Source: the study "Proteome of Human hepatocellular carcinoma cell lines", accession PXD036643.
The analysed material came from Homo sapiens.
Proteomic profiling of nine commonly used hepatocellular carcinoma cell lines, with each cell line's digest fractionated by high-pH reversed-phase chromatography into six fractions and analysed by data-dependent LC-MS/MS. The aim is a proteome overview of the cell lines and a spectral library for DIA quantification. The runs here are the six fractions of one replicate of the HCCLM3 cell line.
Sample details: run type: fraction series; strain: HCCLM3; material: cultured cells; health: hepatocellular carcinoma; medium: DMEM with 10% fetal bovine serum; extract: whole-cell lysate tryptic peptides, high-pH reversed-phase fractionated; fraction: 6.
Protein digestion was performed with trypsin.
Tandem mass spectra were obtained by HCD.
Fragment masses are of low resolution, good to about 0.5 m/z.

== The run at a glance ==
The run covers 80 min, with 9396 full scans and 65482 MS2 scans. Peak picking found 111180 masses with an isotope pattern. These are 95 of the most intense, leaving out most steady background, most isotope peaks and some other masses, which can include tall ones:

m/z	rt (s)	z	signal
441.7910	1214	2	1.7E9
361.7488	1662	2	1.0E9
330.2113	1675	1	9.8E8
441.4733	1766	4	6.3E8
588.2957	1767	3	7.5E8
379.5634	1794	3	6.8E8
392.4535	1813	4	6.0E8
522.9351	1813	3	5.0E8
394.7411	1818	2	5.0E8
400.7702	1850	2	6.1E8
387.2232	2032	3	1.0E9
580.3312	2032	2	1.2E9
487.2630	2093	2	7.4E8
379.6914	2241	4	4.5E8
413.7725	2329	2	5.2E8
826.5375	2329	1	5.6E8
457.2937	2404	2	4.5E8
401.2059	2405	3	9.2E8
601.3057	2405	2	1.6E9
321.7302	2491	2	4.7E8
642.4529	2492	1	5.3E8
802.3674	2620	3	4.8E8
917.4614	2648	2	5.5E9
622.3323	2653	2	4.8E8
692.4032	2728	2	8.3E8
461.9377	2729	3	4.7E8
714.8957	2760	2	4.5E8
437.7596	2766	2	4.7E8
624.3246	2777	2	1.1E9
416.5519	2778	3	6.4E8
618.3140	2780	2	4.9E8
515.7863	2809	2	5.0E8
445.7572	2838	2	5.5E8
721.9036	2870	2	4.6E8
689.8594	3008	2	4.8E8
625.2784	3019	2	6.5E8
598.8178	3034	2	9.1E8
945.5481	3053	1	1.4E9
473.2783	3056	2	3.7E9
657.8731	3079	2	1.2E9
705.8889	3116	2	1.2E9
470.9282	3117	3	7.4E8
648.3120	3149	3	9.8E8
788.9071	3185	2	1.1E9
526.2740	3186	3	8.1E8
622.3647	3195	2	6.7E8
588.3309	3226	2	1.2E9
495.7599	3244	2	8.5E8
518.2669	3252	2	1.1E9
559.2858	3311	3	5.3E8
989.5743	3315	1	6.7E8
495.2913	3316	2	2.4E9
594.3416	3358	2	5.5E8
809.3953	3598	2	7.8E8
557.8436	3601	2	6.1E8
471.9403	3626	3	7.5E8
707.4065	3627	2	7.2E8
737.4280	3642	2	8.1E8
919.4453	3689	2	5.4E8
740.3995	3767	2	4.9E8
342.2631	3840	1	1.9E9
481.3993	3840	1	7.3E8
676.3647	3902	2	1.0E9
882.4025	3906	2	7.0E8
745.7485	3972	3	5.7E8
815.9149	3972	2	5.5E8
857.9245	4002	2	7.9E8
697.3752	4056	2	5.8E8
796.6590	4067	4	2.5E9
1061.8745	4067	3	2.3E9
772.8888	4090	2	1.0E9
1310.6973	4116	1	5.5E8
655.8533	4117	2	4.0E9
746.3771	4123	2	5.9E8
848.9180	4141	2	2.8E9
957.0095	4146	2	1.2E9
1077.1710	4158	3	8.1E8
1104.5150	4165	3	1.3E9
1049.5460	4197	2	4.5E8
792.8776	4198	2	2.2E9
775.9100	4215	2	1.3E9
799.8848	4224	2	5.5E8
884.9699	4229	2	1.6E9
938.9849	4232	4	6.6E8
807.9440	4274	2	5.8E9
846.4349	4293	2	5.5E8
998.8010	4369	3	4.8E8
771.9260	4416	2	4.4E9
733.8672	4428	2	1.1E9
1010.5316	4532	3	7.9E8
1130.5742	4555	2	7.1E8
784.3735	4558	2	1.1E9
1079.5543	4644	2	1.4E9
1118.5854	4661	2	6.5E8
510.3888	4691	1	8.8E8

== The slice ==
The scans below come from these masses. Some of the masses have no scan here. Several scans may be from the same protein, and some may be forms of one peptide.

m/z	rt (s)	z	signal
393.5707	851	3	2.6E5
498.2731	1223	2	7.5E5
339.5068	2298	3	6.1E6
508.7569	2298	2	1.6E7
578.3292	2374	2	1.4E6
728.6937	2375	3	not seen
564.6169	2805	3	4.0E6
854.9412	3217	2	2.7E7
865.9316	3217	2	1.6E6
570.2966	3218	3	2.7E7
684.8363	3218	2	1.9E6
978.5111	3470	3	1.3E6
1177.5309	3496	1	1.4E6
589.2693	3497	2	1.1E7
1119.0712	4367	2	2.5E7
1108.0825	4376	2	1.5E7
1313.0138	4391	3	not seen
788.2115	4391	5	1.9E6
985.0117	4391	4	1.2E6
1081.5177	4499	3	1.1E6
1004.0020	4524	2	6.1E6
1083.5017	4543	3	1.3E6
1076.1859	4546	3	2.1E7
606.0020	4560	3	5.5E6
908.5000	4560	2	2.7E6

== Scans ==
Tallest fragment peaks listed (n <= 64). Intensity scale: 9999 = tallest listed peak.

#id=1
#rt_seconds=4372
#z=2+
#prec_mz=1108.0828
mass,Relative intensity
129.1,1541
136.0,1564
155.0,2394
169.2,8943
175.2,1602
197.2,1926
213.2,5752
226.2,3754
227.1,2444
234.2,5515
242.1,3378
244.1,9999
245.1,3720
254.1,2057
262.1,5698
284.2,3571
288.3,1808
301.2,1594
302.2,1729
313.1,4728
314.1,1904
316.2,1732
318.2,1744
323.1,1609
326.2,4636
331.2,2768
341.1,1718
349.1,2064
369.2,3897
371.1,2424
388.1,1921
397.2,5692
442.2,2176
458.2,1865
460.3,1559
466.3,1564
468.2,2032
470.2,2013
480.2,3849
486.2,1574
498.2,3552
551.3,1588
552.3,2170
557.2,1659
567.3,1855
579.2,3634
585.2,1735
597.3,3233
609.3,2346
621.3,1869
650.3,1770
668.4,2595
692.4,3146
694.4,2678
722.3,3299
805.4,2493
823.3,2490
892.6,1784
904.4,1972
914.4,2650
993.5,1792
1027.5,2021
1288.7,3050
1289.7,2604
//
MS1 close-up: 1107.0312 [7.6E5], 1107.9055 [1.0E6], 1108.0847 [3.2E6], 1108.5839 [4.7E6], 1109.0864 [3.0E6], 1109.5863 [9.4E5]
Top candidate: NFSGPVPDLPEGITVAYTIPK (0.90)
Protein: Ubiquitin-like modifier-activating enzyme 5 (UBA5, Q9GZZ9)
Fragment matches:
mz,ion
244.1,y2
262.1,b2
234.2,a2
226.2,y2-H2O
692.4,y6
1288.7,y12
331.2,b3-H2O
1289.7,y12 iso1
349.1,b3
388.1,b4-H2O
621.3,y5
458.2,y4
892.6,y8
585.2,b6-NH3
486.2,b5-NH3
136.0,immonium Y
129.1,y1-H2O

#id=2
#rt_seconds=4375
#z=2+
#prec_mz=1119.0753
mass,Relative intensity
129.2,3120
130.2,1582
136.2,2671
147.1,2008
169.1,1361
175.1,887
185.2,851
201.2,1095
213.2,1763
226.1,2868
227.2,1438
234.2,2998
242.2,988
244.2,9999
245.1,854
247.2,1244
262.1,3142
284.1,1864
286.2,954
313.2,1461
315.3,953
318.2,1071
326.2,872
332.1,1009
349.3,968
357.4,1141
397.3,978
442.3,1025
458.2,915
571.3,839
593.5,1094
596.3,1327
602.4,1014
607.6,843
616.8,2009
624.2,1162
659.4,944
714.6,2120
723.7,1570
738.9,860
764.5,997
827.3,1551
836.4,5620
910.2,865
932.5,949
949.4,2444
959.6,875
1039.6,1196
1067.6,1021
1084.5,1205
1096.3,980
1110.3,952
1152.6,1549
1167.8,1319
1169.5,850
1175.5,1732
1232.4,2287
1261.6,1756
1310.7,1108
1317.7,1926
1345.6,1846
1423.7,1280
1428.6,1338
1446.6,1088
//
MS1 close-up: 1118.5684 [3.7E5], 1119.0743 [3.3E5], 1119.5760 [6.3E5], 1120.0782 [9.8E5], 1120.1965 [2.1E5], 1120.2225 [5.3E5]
Relative to scan 1, this peptide measures about 21.99 Da heavier. Recurring here: scan 1's b2, y2 and y4.
Top candidate: NFSGPVPDLPEGITVAYTIPK with a sodium ion in place of a proton (+21.982 Da); the site is not settled (0.90)
Protein: Ubiquitin-like modifier-activating enzyme 5 (UBA5, Q9GZZ9)
Fragment matches:
mz,ion
244.2,y2
836.4,b8
262.1,b2
129.2,y1-H2O
234.2,a2
226.1,y2-H2O
136.2,immonium Y
949.4,b9
147.1,y1
1317.7,a13
1345.6,b13
1175.5,b11
1428.6,b14-H2O
357.4,y3
1446.6,b14
602.4,b6
332.1,b3-NH3
1110.3,precursor-H2O++
458.2,y4

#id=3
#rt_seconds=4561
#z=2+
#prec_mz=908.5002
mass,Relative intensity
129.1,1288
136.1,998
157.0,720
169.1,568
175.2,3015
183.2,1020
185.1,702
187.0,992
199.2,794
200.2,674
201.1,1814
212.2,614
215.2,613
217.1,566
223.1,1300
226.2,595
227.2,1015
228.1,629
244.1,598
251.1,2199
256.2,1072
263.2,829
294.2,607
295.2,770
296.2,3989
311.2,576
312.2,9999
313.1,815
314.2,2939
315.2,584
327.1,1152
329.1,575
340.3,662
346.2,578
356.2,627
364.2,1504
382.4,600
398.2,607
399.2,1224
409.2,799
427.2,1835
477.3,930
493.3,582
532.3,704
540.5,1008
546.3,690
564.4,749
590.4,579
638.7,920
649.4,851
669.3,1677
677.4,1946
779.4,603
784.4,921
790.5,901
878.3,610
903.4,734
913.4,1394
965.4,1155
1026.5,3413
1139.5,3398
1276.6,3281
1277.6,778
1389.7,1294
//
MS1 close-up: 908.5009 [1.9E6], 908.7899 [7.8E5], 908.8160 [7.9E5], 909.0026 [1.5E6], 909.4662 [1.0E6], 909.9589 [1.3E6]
Top candidate: ISLLLHLLEDELDHR (0.99)
Protein: Zinc finger C3HC-type protein 1 (ZC3HC1, Q86WB0)
Fragment matches:
mz,ion
312.2,y2
296.2,b3-H2O
1026.5,y8
1139.5,y9
1276.6,y10
175.2,y1
314.2,b3
677.4,b6
427.2,y3 or b4
201.1,b2
669.3,y5
913.4,y7
1389.7,y11
399.2,a4
183.2,b2-H2O
540.5,b5
784.4,y6
638.7,y10++ or b11++
790.5,b7
649.4,a6
1277.6,y10 iso1
295.2,y2-NH3
157.0,y1-H2O
294.2,y2-H2O

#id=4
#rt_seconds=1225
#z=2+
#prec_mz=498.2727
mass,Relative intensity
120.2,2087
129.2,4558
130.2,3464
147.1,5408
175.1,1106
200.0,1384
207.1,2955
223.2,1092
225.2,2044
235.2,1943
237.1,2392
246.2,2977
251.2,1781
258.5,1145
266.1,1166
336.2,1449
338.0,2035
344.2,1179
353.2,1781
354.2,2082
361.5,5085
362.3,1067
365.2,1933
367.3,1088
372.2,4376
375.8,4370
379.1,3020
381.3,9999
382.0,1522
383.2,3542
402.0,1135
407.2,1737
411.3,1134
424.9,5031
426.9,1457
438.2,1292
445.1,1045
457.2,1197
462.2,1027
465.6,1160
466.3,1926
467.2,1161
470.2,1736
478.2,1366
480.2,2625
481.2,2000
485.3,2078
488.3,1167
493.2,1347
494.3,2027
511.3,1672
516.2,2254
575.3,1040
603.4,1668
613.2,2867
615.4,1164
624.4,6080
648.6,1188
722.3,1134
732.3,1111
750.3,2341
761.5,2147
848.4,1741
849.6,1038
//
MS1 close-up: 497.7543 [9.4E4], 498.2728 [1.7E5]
Top candidate: FSHLQHVK (0.99)
Protein: Carbonic anhydrase 12 (CA12, O43570)
Fragment matches:
mz,ion
381.3,y6++
624.4,y5
147.1,y1
424.9,y7++
129.2,y1-H2O
372.2,b3
375.8,b6++
383.2,y3
246.2,y2
207.1,a2
613.2,b5
750.3,b6
761.5,y6
354.2,b3-H2O
485.3,b4
494.3,y4-NH3
235.2,b2
848.4,y7
511.3,y4
344.2,a3
849.6,y7 iso1

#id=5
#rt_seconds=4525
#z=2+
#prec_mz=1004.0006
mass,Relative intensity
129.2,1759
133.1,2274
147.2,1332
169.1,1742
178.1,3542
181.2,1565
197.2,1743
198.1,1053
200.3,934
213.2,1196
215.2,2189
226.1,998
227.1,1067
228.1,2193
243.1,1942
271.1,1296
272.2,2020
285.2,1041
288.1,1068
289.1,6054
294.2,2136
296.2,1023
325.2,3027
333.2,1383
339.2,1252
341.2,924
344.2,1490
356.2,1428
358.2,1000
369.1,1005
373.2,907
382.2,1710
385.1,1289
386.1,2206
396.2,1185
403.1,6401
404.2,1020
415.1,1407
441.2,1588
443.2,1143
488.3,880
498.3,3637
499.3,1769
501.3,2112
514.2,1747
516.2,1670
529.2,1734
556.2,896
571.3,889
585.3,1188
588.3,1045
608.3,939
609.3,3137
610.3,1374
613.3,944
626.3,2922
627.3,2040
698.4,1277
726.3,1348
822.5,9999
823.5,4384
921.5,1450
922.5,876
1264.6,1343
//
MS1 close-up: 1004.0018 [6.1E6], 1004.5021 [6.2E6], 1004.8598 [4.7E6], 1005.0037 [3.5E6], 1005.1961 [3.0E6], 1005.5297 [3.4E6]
Top candidate: C[Carbamidomethyl]QNLGAVLDDVPVQGFFK (0.99)
Protein: Protein RRP5 homolog (PDCD11, Q14690)
Fragment matches:
mz,ion
822.5,y7
403.1,b3
289.1,b2
823.5,y7 iso1
498.3,y4
609.3,y5-NH3
626.3,y5
133.1,a1
386.1,b3-NH3
294.2,y2
272.2,b2-NH3
129.2,y1-H2O
516.2,b4
441.2,y3
921.5,y8
610.3,y5-NH3 iso1
726.3,b7-NH3
1264.6,b12-H2O or y11
147.2,y1
271.1,b2-H2O
385.1,b3-H2O
404.2,b3 iso1
608.3,y5-H2O
556.2,b5-NH3
488.3,a4
922.5,y8 iso1

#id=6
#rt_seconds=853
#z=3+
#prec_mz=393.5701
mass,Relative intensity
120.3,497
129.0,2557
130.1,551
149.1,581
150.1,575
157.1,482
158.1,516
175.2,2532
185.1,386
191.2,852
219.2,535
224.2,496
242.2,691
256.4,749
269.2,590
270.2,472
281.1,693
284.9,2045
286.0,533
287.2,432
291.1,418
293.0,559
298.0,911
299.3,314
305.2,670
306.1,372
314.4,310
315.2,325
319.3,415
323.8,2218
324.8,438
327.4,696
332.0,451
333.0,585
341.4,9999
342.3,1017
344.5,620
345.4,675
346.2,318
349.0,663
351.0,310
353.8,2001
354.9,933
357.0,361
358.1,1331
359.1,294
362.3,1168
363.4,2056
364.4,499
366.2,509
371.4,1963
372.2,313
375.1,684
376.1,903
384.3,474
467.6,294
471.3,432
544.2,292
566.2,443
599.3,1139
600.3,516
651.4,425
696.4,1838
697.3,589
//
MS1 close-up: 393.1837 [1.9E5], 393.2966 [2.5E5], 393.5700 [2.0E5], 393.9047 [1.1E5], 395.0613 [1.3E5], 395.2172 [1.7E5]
Top candidate: not identified

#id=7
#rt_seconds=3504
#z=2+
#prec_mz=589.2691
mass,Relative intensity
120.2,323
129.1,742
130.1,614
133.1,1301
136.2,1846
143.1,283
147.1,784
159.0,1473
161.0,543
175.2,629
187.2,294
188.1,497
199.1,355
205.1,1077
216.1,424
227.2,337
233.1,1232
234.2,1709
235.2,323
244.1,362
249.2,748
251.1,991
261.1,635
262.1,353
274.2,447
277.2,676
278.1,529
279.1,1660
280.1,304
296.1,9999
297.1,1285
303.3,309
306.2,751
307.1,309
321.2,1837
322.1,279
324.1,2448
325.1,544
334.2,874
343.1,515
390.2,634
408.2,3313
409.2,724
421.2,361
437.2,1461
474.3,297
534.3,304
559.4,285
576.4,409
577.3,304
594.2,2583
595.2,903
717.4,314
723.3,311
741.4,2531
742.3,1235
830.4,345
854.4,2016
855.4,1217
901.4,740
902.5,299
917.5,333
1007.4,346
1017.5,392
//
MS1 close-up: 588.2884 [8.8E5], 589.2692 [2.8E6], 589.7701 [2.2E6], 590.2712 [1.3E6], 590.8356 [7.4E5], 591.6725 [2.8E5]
Top candidate: C[Carbamidomethyl]YLFWSSSK (0.99)
Protein: Isoform 1 of Scavenger receptor class B member 1 (SCARB1, Q8WTV0-2) (or a close relative)
Fragment matches:
mz,ion
296.1,a2
408.2,y4
594.2,y5
741.4,y6
324.1,b2
854.4,y7
136.2,immonium Y
321.2,y3
234.2,y2
159.0,immonium W
437.2,b3
133.1,a1
742.3,y6 iso1
855.4,y7 iso1
205.1,y4++
595.2,y5 iso1
147.1,y1
306.2,b2-H2O
129.1,y1-H2O
390.2,y4-H2O
216.1,y2-H2O
576.4,y5-H2O
1017.5,y8
120.2,immonium F
723.3,y6-H2O
303.3,y3-H2O

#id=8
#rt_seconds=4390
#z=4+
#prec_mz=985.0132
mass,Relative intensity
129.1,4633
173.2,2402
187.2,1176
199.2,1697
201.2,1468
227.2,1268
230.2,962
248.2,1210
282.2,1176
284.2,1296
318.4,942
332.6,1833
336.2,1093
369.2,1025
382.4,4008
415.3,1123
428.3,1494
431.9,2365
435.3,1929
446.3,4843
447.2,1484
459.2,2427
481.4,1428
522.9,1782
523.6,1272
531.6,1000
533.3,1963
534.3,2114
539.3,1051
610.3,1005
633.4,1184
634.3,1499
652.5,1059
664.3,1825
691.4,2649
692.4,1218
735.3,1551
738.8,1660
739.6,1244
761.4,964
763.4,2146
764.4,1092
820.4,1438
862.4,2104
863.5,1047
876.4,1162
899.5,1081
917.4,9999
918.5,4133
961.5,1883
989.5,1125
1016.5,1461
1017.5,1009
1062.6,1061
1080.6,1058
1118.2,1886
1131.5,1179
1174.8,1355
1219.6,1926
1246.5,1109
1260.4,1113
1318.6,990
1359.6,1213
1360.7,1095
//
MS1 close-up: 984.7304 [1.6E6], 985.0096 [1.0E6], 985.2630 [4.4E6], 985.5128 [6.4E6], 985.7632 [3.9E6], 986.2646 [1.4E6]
Top candidate: SIKPTHVVVTLEDGIIGC[Carbamidomethyl]IHASHILDDVPEGTSPTTK (0.99)
Protein: Protein RRP5 homolog (PDCD11, Q14690)
Fragment matches:
mz,ion
917.4,y9
446.3,y4
129.1,y1-H2O
918.5,y9 iso1
382.4,b7++
691.4,y7
459.2,y9++
173.2,a2
431.9,b8++
763.4,b7
862.4,b8
533.3,y5
1118.2,y21++
961.5,b9
332.6,b6++
664.3,b6
738.8,b14++
634.3,y6
428.3,y4-H2O
447.2,y4 iso1
201.2,b2
1016.5,y10
820.4,y8
481.4,b9++
1174.8,y22++
692.4,y7 iso1
1359.6,y13
248.2,y2
1131.5,y11
1246.5,y12
1360.7,y13 iso1
764.4,b7 iso1
899.5,y9-H2O
1062.6,b10
1080.6,y20-H2O++
863.5,b8 iso1
1017.5,y10 iso1
230.2,y2-H2O

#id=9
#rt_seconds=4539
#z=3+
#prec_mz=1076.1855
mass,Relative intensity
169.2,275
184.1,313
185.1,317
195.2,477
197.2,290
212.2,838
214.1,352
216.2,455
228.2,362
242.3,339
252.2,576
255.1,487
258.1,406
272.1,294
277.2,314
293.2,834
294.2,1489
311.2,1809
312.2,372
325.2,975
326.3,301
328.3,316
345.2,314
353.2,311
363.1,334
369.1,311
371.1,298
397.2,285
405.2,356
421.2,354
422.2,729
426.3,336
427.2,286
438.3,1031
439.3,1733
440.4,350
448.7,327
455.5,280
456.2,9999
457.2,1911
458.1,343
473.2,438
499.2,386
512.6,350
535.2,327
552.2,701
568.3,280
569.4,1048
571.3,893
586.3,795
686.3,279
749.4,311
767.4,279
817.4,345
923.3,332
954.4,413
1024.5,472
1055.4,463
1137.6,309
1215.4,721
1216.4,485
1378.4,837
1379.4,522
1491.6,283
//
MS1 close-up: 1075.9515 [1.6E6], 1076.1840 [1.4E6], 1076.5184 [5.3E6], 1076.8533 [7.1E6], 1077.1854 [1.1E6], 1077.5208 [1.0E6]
Top candidate: NPVQISQEQLLALETALYC[Carbamidomethyl]THMDDPSPR (0.99)
Protein: Carbonic anhydrase 12 (CA12, O43570)
Fragment matches:
mz,ion
456.2,y4
457.2,y4 iso1
311.2,b3
439.3,b4
294.2,b3-NH3
569.4,b10++
438.3,y4-H2O
571.3,y5
212.2,b2
1378.4,y11
293.2,b3-H2O
422.2,b4-NH3
1215.4,y10
552.2,b5
1379.4,y11 iso1
255.1,y2-NH3
1216.4,y10 iso1
1024.5,b9
1055.4,y9
954.4,y8
421.2,b4-H2O
440.4,b4 iso1
817.4,y7
535.2,b5-NH3
184.1,a2
749.4,b7-H2O
1137.6,b10
272.1,y2
1491.6,y12
686.3,y6
767.4,b7

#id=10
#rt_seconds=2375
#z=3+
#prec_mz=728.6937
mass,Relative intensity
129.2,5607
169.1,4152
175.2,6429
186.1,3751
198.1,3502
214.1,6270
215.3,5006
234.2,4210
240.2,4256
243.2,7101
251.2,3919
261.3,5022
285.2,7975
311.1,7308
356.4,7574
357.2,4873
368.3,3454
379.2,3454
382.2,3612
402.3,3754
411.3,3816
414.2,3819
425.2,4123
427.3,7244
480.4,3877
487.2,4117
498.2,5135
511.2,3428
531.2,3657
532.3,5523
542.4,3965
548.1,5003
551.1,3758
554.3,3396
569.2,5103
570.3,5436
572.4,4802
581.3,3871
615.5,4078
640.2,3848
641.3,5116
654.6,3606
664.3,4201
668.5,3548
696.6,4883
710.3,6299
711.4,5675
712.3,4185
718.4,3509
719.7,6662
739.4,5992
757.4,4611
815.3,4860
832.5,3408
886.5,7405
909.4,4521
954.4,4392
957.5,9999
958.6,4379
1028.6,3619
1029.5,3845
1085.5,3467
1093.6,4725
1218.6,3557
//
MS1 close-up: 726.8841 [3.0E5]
Top candidate: SGSHTVAVM[Oxidation]NVGAPAAGMNAAVR (0.75)
Protein: ATP-dependent 6-phosphofructokinase, muscle type (PFKM, P08237), if the peptide is right
Fragment matches:
mz,ion
957.5,y10
285.2,b6++
886.5,b9
175.2,y1
739.4,b8
569.2,b6
958.6,y10 iso1
640.2,b7
1028.6,y11
718.4,y7
1085.5,y12

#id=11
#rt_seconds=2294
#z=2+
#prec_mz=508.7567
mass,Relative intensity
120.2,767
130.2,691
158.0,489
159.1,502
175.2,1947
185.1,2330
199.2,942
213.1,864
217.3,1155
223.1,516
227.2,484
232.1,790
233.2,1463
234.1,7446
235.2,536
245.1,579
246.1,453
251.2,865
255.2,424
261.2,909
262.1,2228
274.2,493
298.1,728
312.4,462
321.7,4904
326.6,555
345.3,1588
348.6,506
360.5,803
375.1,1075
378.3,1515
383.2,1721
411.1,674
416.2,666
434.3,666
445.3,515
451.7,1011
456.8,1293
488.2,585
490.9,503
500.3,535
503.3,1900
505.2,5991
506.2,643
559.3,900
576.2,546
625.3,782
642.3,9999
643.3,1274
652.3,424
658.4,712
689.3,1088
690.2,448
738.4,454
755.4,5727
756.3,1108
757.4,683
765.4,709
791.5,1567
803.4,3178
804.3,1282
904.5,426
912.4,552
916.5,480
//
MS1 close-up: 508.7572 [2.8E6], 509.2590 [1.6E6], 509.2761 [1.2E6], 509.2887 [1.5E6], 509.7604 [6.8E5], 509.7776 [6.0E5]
Top candidate: NFLHC[Carbamidomethyl]LGR (0.99)
Protein: Rab proteins geranylgeranyltransferase component A 1 (CHM, P24386)
Fragment matches:
mz,ion
642.3,y5
234.1,a2
505.2,y4
755.4,y6
321.7,y5++
262.1,b2
175.2,y1
345.3,y3
378.3,y6++
643.3,y5 iso1
756.3,y6 iso1
375.1,b3
451.7,y7++
232.1,y2
625.3,y5-NH3
120.2,immonium F
506.2,y4 iso1
488.2,y4-NH3
245.1,b2-NH3
158.0,y1-NH3
738.4,y6-NH3

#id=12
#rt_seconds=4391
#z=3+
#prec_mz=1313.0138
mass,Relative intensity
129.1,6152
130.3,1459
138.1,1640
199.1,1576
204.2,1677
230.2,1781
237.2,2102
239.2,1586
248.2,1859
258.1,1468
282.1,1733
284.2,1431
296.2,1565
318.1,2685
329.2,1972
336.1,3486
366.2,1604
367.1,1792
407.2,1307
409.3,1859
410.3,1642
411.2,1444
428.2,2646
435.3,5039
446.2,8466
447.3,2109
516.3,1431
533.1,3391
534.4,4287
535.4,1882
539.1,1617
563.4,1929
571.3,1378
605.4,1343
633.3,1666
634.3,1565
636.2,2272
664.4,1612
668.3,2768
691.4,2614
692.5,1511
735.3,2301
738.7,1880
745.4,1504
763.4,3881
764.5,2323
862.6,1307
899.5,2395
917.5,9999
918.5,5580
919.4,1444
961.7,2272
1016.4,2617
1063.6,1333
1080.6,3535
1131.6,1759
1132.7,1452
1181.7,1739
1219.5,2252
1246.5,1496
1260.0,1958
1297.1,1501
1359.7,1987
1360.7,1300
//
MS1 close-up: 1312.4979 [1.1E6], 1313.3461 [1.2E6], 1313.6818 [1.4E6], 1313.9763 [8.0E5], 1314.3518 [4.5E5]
Same neutral mass as scan 8, at another charge and at about the same time. Shared peaks include that scan's y5, y6, y7, y9, y10, y11, y12 and y13.
Top candidate: SIKPTHVVVTLEDGIIGC[Carbamidomethyl]IHASHILDDVPEGTSPTTK (0.98)
Protein: Protein RRP5 homolog (PDCD11, Q14690)
Fragment matches:
mz,ion
917.5,y9
446.2,y4
129.1,y1-H2O
918.5,y9 iso1
763.4,b7
1080.6,y20-H2O++
533.1,y5
428.2,y4-H2O
1016.4,y10
691.4,y7
764.5,b7 iso1
447.3,y4 iso1
1359.7,y13
329.2,b3
1260.0,y24++
248.2,y2
409.3,b4-NH3
1131.6,y11
664.4,b6
634.3,y6
692.5,y7 iso1
745.4,b7-H2O
1246.5,y12
1132.7,y11 iso1
516.3,y5-NH3
862.6,b8
1360.7,y13 iso1

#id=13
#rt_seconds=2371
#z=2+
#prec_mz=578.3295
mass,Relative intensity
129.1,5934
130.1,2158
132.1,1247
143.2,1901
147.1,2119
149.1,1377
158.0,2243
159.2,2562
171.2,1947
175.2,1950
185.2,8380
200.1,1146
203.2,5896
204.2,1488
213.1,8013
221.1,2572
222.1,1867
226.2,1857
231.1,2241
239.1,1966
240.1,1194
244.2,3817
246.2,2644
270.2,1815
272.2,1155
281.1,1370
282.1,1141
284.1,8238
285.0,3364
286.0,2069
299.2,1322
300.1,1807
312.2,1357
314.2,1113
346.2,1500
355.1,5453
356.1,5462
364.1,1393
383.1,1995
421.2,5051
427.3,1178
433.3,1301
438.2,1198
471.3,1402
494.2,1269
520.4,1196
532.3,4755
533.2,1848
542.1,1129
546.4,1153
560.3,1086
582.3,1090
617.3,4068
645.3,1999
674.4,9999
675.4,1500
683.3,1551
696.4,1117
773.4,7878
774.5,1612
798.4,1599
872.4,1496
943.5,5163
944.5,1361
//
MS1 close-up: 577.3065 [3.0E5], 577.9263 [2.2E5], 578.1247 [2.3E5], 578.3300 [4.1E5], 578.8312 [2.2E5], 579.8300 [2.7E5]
Top candidate: LVAVVGPVGC[Carbamidomethyl]GK (0.99)
Protein: ATP-binding cassette sub-family C member 3 (ABCC3, O15438)
Fragment matches:
mz,ion
674.4,y7
185.2,a2
284.1,b3
213.1,b2
773.4,y8
129.1,y1-H2O
943.5,y10
421.2,y4
617.3,y6
147.1,y1
383.1,b4
346.2,y3-H2O
675.4,y7 iso1
872.4,y9
204.2,y2
364.1,y3
944.5,y10 iso1
520.4,y5

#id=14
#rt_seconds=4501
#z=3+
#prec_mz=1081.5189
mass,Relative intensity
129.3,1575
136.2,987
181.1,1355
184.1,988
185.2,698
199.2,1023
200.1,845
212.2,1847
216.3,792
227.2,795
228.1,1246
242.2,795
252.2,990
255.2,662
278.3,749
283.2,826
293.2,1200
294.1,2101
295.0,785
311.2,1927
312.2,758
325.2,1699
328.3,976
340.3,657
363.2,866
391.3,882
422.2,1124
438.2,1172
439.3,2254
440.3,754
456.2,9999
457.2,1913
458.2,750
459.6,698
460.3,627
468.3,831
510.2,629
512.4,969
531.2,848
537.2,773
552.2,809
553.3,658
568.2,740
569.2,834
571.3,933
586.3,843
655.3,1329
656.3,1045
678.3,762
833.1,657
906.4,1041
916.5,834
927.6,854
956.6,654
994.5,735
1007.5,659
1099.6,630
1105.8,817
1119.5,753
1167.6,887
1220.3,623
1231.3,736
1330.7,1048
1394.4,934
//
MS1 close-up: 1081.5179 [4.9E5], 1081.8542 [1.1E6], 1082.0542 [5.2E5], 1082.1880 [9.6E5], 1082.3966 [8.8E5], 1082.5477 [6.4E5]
Relative to scan 9, this peptide measures about 16.00 Da heavier. Recurring here: that scan's b2, b3, b4, b5, y4 and y5. Moved by the same mass: that scan's y10 to 1231.3.
Top candidate: NPVQISQEQLLALETALYC[Carbamidomethyl]THM[Oxidation]DDPSPR (0.90)
Protein: Carbonic anhydrase 12 (CA12, O43570)
Fragment matches:
mz,ion
456.2,y4
439.3,b4
294.1,b3-NH3
311.2,b3
457.2,y4 iso1
212.2,b2
293.2,b3-H2O
438.2,y4-H2O
422.2,b4-NH3
184.1,a2
136.2,immonium Y
1394.4,y11 or b24++
571.3,y5
283.2,a3
552.2,b5
440.3,b4 iso1
1119.5,b10-H2O
1231.3,y10
255.2,y2-NH3
1007.5,b9-NH3

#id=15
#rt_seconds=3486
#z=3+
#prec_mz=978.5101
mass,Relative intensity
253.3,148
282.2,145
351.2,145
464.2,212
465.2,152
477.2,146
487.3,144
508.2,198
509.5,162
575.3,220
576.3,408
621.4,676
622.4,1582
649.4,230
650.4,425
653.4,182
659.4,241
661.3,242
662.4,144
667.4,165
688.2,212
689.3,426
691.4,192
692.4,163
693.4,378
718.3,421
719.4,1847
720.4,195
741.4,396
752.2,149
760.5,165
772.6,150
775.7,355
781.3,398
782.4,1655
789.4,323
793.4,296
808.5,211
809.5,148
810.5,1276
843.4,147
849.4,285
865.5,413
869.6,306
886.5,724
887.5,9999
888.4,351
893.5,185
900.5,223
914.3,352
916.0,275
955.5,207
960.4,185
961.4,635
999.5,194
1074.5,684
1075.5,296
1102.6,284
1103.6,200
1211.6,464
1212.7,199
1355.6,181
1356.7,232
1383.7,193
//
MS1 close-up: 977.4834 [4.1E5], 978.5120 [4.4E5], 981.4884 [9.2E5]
Top candidate: LRPQSAQSSFPPSPGPSPDVQLATLAQR via the M+1 peak (0.90)
Protein: Lipid droplet-regulating VLDL assembly factor AUP1 (AUP1, Q9Y679)
Fragment matches:
mz,ion
1211.6,y11
781.3,b7
775.7,y15++
1102.6,b10
916.0,y18++
659.4,y6
900.5,y8
955.5,b9
1103.6,b10 iso1
1212.7,y11 iso1

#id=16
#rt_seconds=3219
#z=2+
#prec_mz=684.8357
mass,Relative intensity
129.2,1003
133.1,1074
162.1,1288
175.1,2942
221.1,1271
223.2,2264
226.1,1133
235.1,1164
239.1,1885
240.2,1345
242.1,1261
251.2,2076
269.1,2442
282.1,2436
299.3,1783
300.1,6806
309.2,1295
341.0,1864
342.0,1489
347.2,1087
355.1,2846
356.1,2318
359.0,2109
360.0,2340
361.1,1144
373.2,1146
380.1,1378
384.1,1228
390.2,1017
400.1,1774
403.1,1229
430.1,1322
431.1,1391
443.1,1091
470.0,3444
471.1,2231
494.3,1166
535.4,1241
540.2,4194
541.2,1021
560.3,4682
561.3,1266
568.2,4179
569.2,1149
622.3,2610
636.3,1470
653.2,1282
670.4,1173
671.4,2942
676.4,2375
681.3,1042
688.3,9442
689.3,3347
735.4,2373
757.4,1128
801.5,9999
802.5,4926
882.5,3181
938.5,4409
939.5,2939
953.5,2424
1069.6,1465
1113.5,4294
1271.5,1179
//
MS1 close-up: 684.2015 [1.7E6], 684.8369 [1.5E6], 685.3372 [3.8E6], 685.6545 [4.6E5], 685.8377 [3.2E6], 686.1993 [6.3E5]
Top candidate: PSDMHIQGLQSR (0.99)
Protein: Carbonic anhydrase 12 (CA12, O43570)
Fragment matches:
mz,ion
801.5,y7
688.3,y6
300.1,b3
802.5,y7 iso1
560.3,y5
938.5,y8
540.2,a5
568.2,b5
470.0,y8++
689.3,y6 iso1
175.1,y1
671.4,y6-NH3
939.5,y8 iso1
282.1,b3-H2O
636.3,y11++
1069.6,y9
431.1,b4
561.3,y5 iso1
535.4,y9++
403.1,a4
1271.5,y11
670.4,y6-H2O
569.2,b5 iso1
373.2,y3-NH3
681.3,b6
390.2,y3

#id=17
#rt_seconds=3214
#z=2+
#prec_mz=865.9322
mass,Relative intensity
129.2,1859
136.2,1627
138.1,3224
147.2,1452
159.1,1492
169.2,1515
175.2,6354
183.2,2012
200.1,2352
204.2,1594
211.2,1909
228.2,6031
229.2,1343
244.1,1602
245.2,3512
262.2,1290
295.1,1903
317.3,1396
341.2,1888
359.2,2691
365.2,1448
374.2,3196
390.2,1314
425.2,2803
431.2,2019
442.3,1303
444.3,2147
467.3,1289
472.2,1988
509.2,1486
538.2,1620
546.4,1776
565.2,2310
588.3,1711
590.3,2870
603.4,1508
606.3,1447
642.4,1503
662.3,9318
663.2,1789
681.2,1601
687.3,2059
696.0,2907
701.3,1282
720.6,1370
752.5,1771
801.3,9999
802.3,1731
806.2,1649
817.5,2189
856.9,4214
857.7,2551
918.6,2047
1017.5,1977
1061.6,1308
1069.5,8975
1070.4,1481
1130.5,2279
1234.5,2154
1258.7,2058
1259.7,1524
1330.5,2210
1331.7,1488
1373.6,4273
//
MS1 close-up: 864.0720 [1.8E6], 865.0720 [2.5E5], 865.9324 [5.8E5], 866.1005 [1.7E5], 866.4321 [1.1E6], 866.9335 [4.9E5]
Relative to scan 16, this peptide measures about 362.19 Da heavier. The two peak together, so the shorter may have broken off the longer in the ion source. Shared peaks include that scan's y1, y3 and y9. Moved by the same mass: that scan's b3 to 662.3 (b6 here).
Top candidate: LNLPSDMHIQGLQSR plus a sodium ion in place of a proton (+21.982 Da), site not determined (0.90)
Protein: Carbonic anhydrase 12 (CA12, O43570)
Fragment matches:
mz,ion
662.3,b6
1069.5,y9
175.2,y1
228.2,b2
1373.6,y12-NH3
856.9,precursor-H2O++
696.0,y12++
200.1,a2
211.2,b2-NH3
341.2,b3
663.2,b6 iso1
752.5,y13++
1070.4,y9 iso1
390.2,y3
262.2,y2

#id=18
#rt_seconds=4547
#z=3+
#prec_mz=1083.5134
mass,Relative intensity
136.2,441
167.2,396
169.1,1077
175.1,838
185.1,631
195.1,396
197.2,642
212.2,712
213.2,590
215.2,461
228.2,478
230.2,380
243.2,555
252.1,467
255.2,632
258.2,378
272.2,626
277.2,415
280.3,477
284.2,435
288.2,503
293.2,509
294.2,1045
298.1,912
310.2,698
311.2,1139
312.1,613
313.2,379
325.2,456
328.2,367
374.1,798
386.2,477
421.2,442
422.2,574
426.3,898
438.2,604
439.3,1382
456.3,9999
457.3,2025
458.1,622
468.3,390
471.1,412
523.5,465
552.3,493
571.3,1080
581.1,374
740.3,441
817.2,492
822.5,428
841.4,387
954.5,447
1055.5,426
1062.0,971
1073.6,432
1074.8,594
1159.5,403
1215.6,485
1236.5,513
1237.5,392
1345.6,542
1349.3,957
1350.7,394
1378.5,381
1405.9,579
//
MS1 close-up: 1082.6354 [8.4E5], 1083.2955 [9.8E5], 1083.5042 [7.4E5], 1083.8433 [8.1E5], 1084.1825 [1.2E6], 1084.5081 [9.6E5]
Compared with scan 9, this peptide measures about 21.98 Da heavier. Shared peaks include scan 9's b5, y2, y4, y5, y8, y9, y10 and y11. Shifted by that mass: scan 9's b10 to 1159.5.
Top candidate: NPVQISQEQLLALETALYC[Carbamidomethyl]THMDDPSPR plus a sodium ion in place of a proton (+21.982 Da), site not determined (0.90)
Protein: Carbonic anhydrase 12 (CA12, O43570)
Fragment matches:
mz,ion
456.3,y4
457.3,y4 iso1
439.3,b4
311.2,b3
571.3,y5
294.2,b3-NH3
1349.3,y23++
175.1,y1
212.2,b2
255.2,y2-NH3
272.2,y2
438.2,y4-H2O
1405.9,y24++
422.2,b4-NH3
293.2,b3-H2O
552.3,b5
1215.6,y10
954.5,y8
421.2,b4-H2O
136.2,immonium Y
1055.5,y9
1159.5,b10
195.1,b2-NH3
1378.5,y11

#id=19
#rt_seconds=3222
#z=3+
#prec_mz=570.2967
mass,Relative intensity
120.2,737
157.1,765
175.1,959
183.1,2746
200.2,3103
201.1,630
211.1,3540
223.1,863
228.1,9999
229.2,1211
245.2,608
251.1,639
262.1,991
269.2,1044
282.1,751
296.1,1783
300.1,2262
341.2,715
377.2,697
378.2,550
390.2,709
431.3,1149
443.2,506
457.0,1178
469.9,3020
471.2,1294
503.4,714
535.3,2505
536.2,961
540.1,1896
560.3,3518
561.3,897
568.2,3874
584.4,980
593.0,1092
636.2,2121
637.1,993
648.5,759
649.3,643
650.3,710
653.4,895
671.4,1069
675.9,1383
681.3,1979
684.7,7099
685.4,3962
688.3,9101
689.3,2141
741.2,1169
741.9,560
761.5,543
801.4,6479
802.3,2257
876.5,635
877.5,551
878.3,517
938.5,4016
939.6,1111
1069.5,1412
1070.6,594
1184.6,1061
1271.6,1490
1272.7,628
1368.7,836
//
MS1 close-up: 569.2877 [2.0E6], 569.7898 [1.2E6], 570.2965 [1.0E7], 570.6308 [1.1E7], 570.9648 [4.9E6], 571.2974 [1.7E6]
Relative to scan 17, this peptide measures about 21.98 Da lighter. Recurring here: that scan's b2, b3, y1, y2, y3 and y9. Shifted by that mass, divided by the ion's charge: scan 17's y12++ to 684.7, y13++ to 741.2.
Top candidate: LNLPSDMHIQGLQSR (0.99)
Protein: Carbonic anhydrase 12 (CA12, O43570)
Fragment matches:
mz,ion
228.1,b2
688.3,y6
684.7,y12++
801.4,y7
938.5,y8
211.1,b2-NH3
560.3,y5
200.2,a2
469.9,y8++
535.3,y9++
802.3,y7 iso1
689.3,y6 iso1
636.2,y11++
1271.6,y11
1069.5,y9
675.9,y12-H2O++
457.0,y12+++
741.2,y13++
939.6,y8 iso1
593.0,y10++
671.4,y6-NH3
1184.6,y10
262.1,y2
175.1,y1
561.3,y5 iso1
1368.7,y12
157.1,y1-H2O
341.2,b3
503.4,y4
390.2,y3
377.2,b7-H2O++
1272.7,y11 iso1
245.2,y2-NH3
1070.6,y9 iso1

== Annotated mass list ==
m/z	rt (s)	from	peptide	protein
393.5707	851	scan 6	unlabelled	-
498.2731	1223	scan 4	FSHLQHVK	CA12
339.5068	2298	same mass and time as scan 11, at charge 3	NFLHC[Carbamidomethyl]LGR	CHM
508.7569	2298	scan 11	NFLHC[Carbamidomethyl]LGR	CHM
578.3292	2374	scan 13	LVAVVGPVGC[Carbamidomethyl]GK	ABCC3
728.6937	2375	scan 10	SGSHTVAVM[Oxidation]NVGAPAAGMNAAVR (uncertain)	PFKM, if the peptide is right
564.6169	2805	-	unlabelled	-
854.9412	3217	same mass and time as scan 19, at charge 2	LNLPSDMHIQGLQSR	CA12
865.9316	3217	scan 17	LNLPSDMHIQGLQSR plus a sodium ion in place of a proton (+21.982 Da), site not determined	CA12
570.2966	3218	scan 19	LNLPSDMHIQGLQSR	CA12
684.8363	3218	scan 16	PSDMHIQGLQSR	CA12
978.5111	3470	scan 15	LRPQSAQSSFPPSPGPSPDVQLATLAQR via the M+1 peak	AUP1
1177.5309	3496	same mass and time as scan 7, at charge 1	C[Carbamidomethyl]YLFWSSSK	SCARB1 (or a close relative)
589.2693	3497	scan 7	C[Carbamidomethyl]YLFWSSSK	SCARB1 (or a close relative)
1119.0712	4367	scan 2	NFSGPVPDLPEGITVAYTIPK and a sodium ion in place of a proton (+21.982 Da), position not fixed by the fragments	UBA5
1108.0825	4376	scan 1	NFSGPVPDLPEGITVAYTIPK	UBA5
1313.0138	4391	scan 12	SIKPTHVVVTLEDGIIGC[Carbamidomethyl]IHASHILDDVPEGTSPTTK	PDCD11
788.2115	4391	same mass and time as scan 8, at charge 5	SIKPTHVVVTLEDGIIGC[Carbamidomethyl]IHASHILDDVPEGTSPTTK	PDCD11
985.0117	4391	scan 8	SIKPTHVVVTLEDGIIGC[Carbamidomethyl]IHASHILDDVPEGTSPTTK	PDCD11
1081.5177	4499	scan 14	NPVQISQEQLLALETALYC[Carbamidomethyl]THM[Oxidation]DDPSPR	CA12
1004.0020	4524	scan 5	C[Carbamidomethyl]QNLGAVLDDVPVQGFFK	PDCD11
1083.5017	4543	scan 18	NPVQISQEQLLALETALYC[Carbamidomethyl]THMDDPSPR plus a sodium ion in place of a proton (+21.982 Da), site not determined	CA12
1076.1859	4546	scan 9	NPVQISQEQLLALETALYC[Carbamidomethyl]THMDDPSPR	CA12
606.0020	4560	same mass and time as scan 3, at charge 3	ISLLLHLLEDELDHR	ZC3HC1
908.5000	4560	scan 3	ISLLLHLLEDELDHR	ZC3HC1

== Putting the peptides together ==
- Scans 4, 9, 14, 16, 17, 18 and 19: 4 peptides of Carbonic anhydrase 12 (CA12, O43570). These scans cover residues 98-112, 187-194 and 241-268 of its 354 residues.
- Scans 5, 8 and 12: 2 peptides of Protein RRP5 homolog (PDCD11, Q14690). These scans cover residues 361-378 and 1045-1081 of its 1871 residues.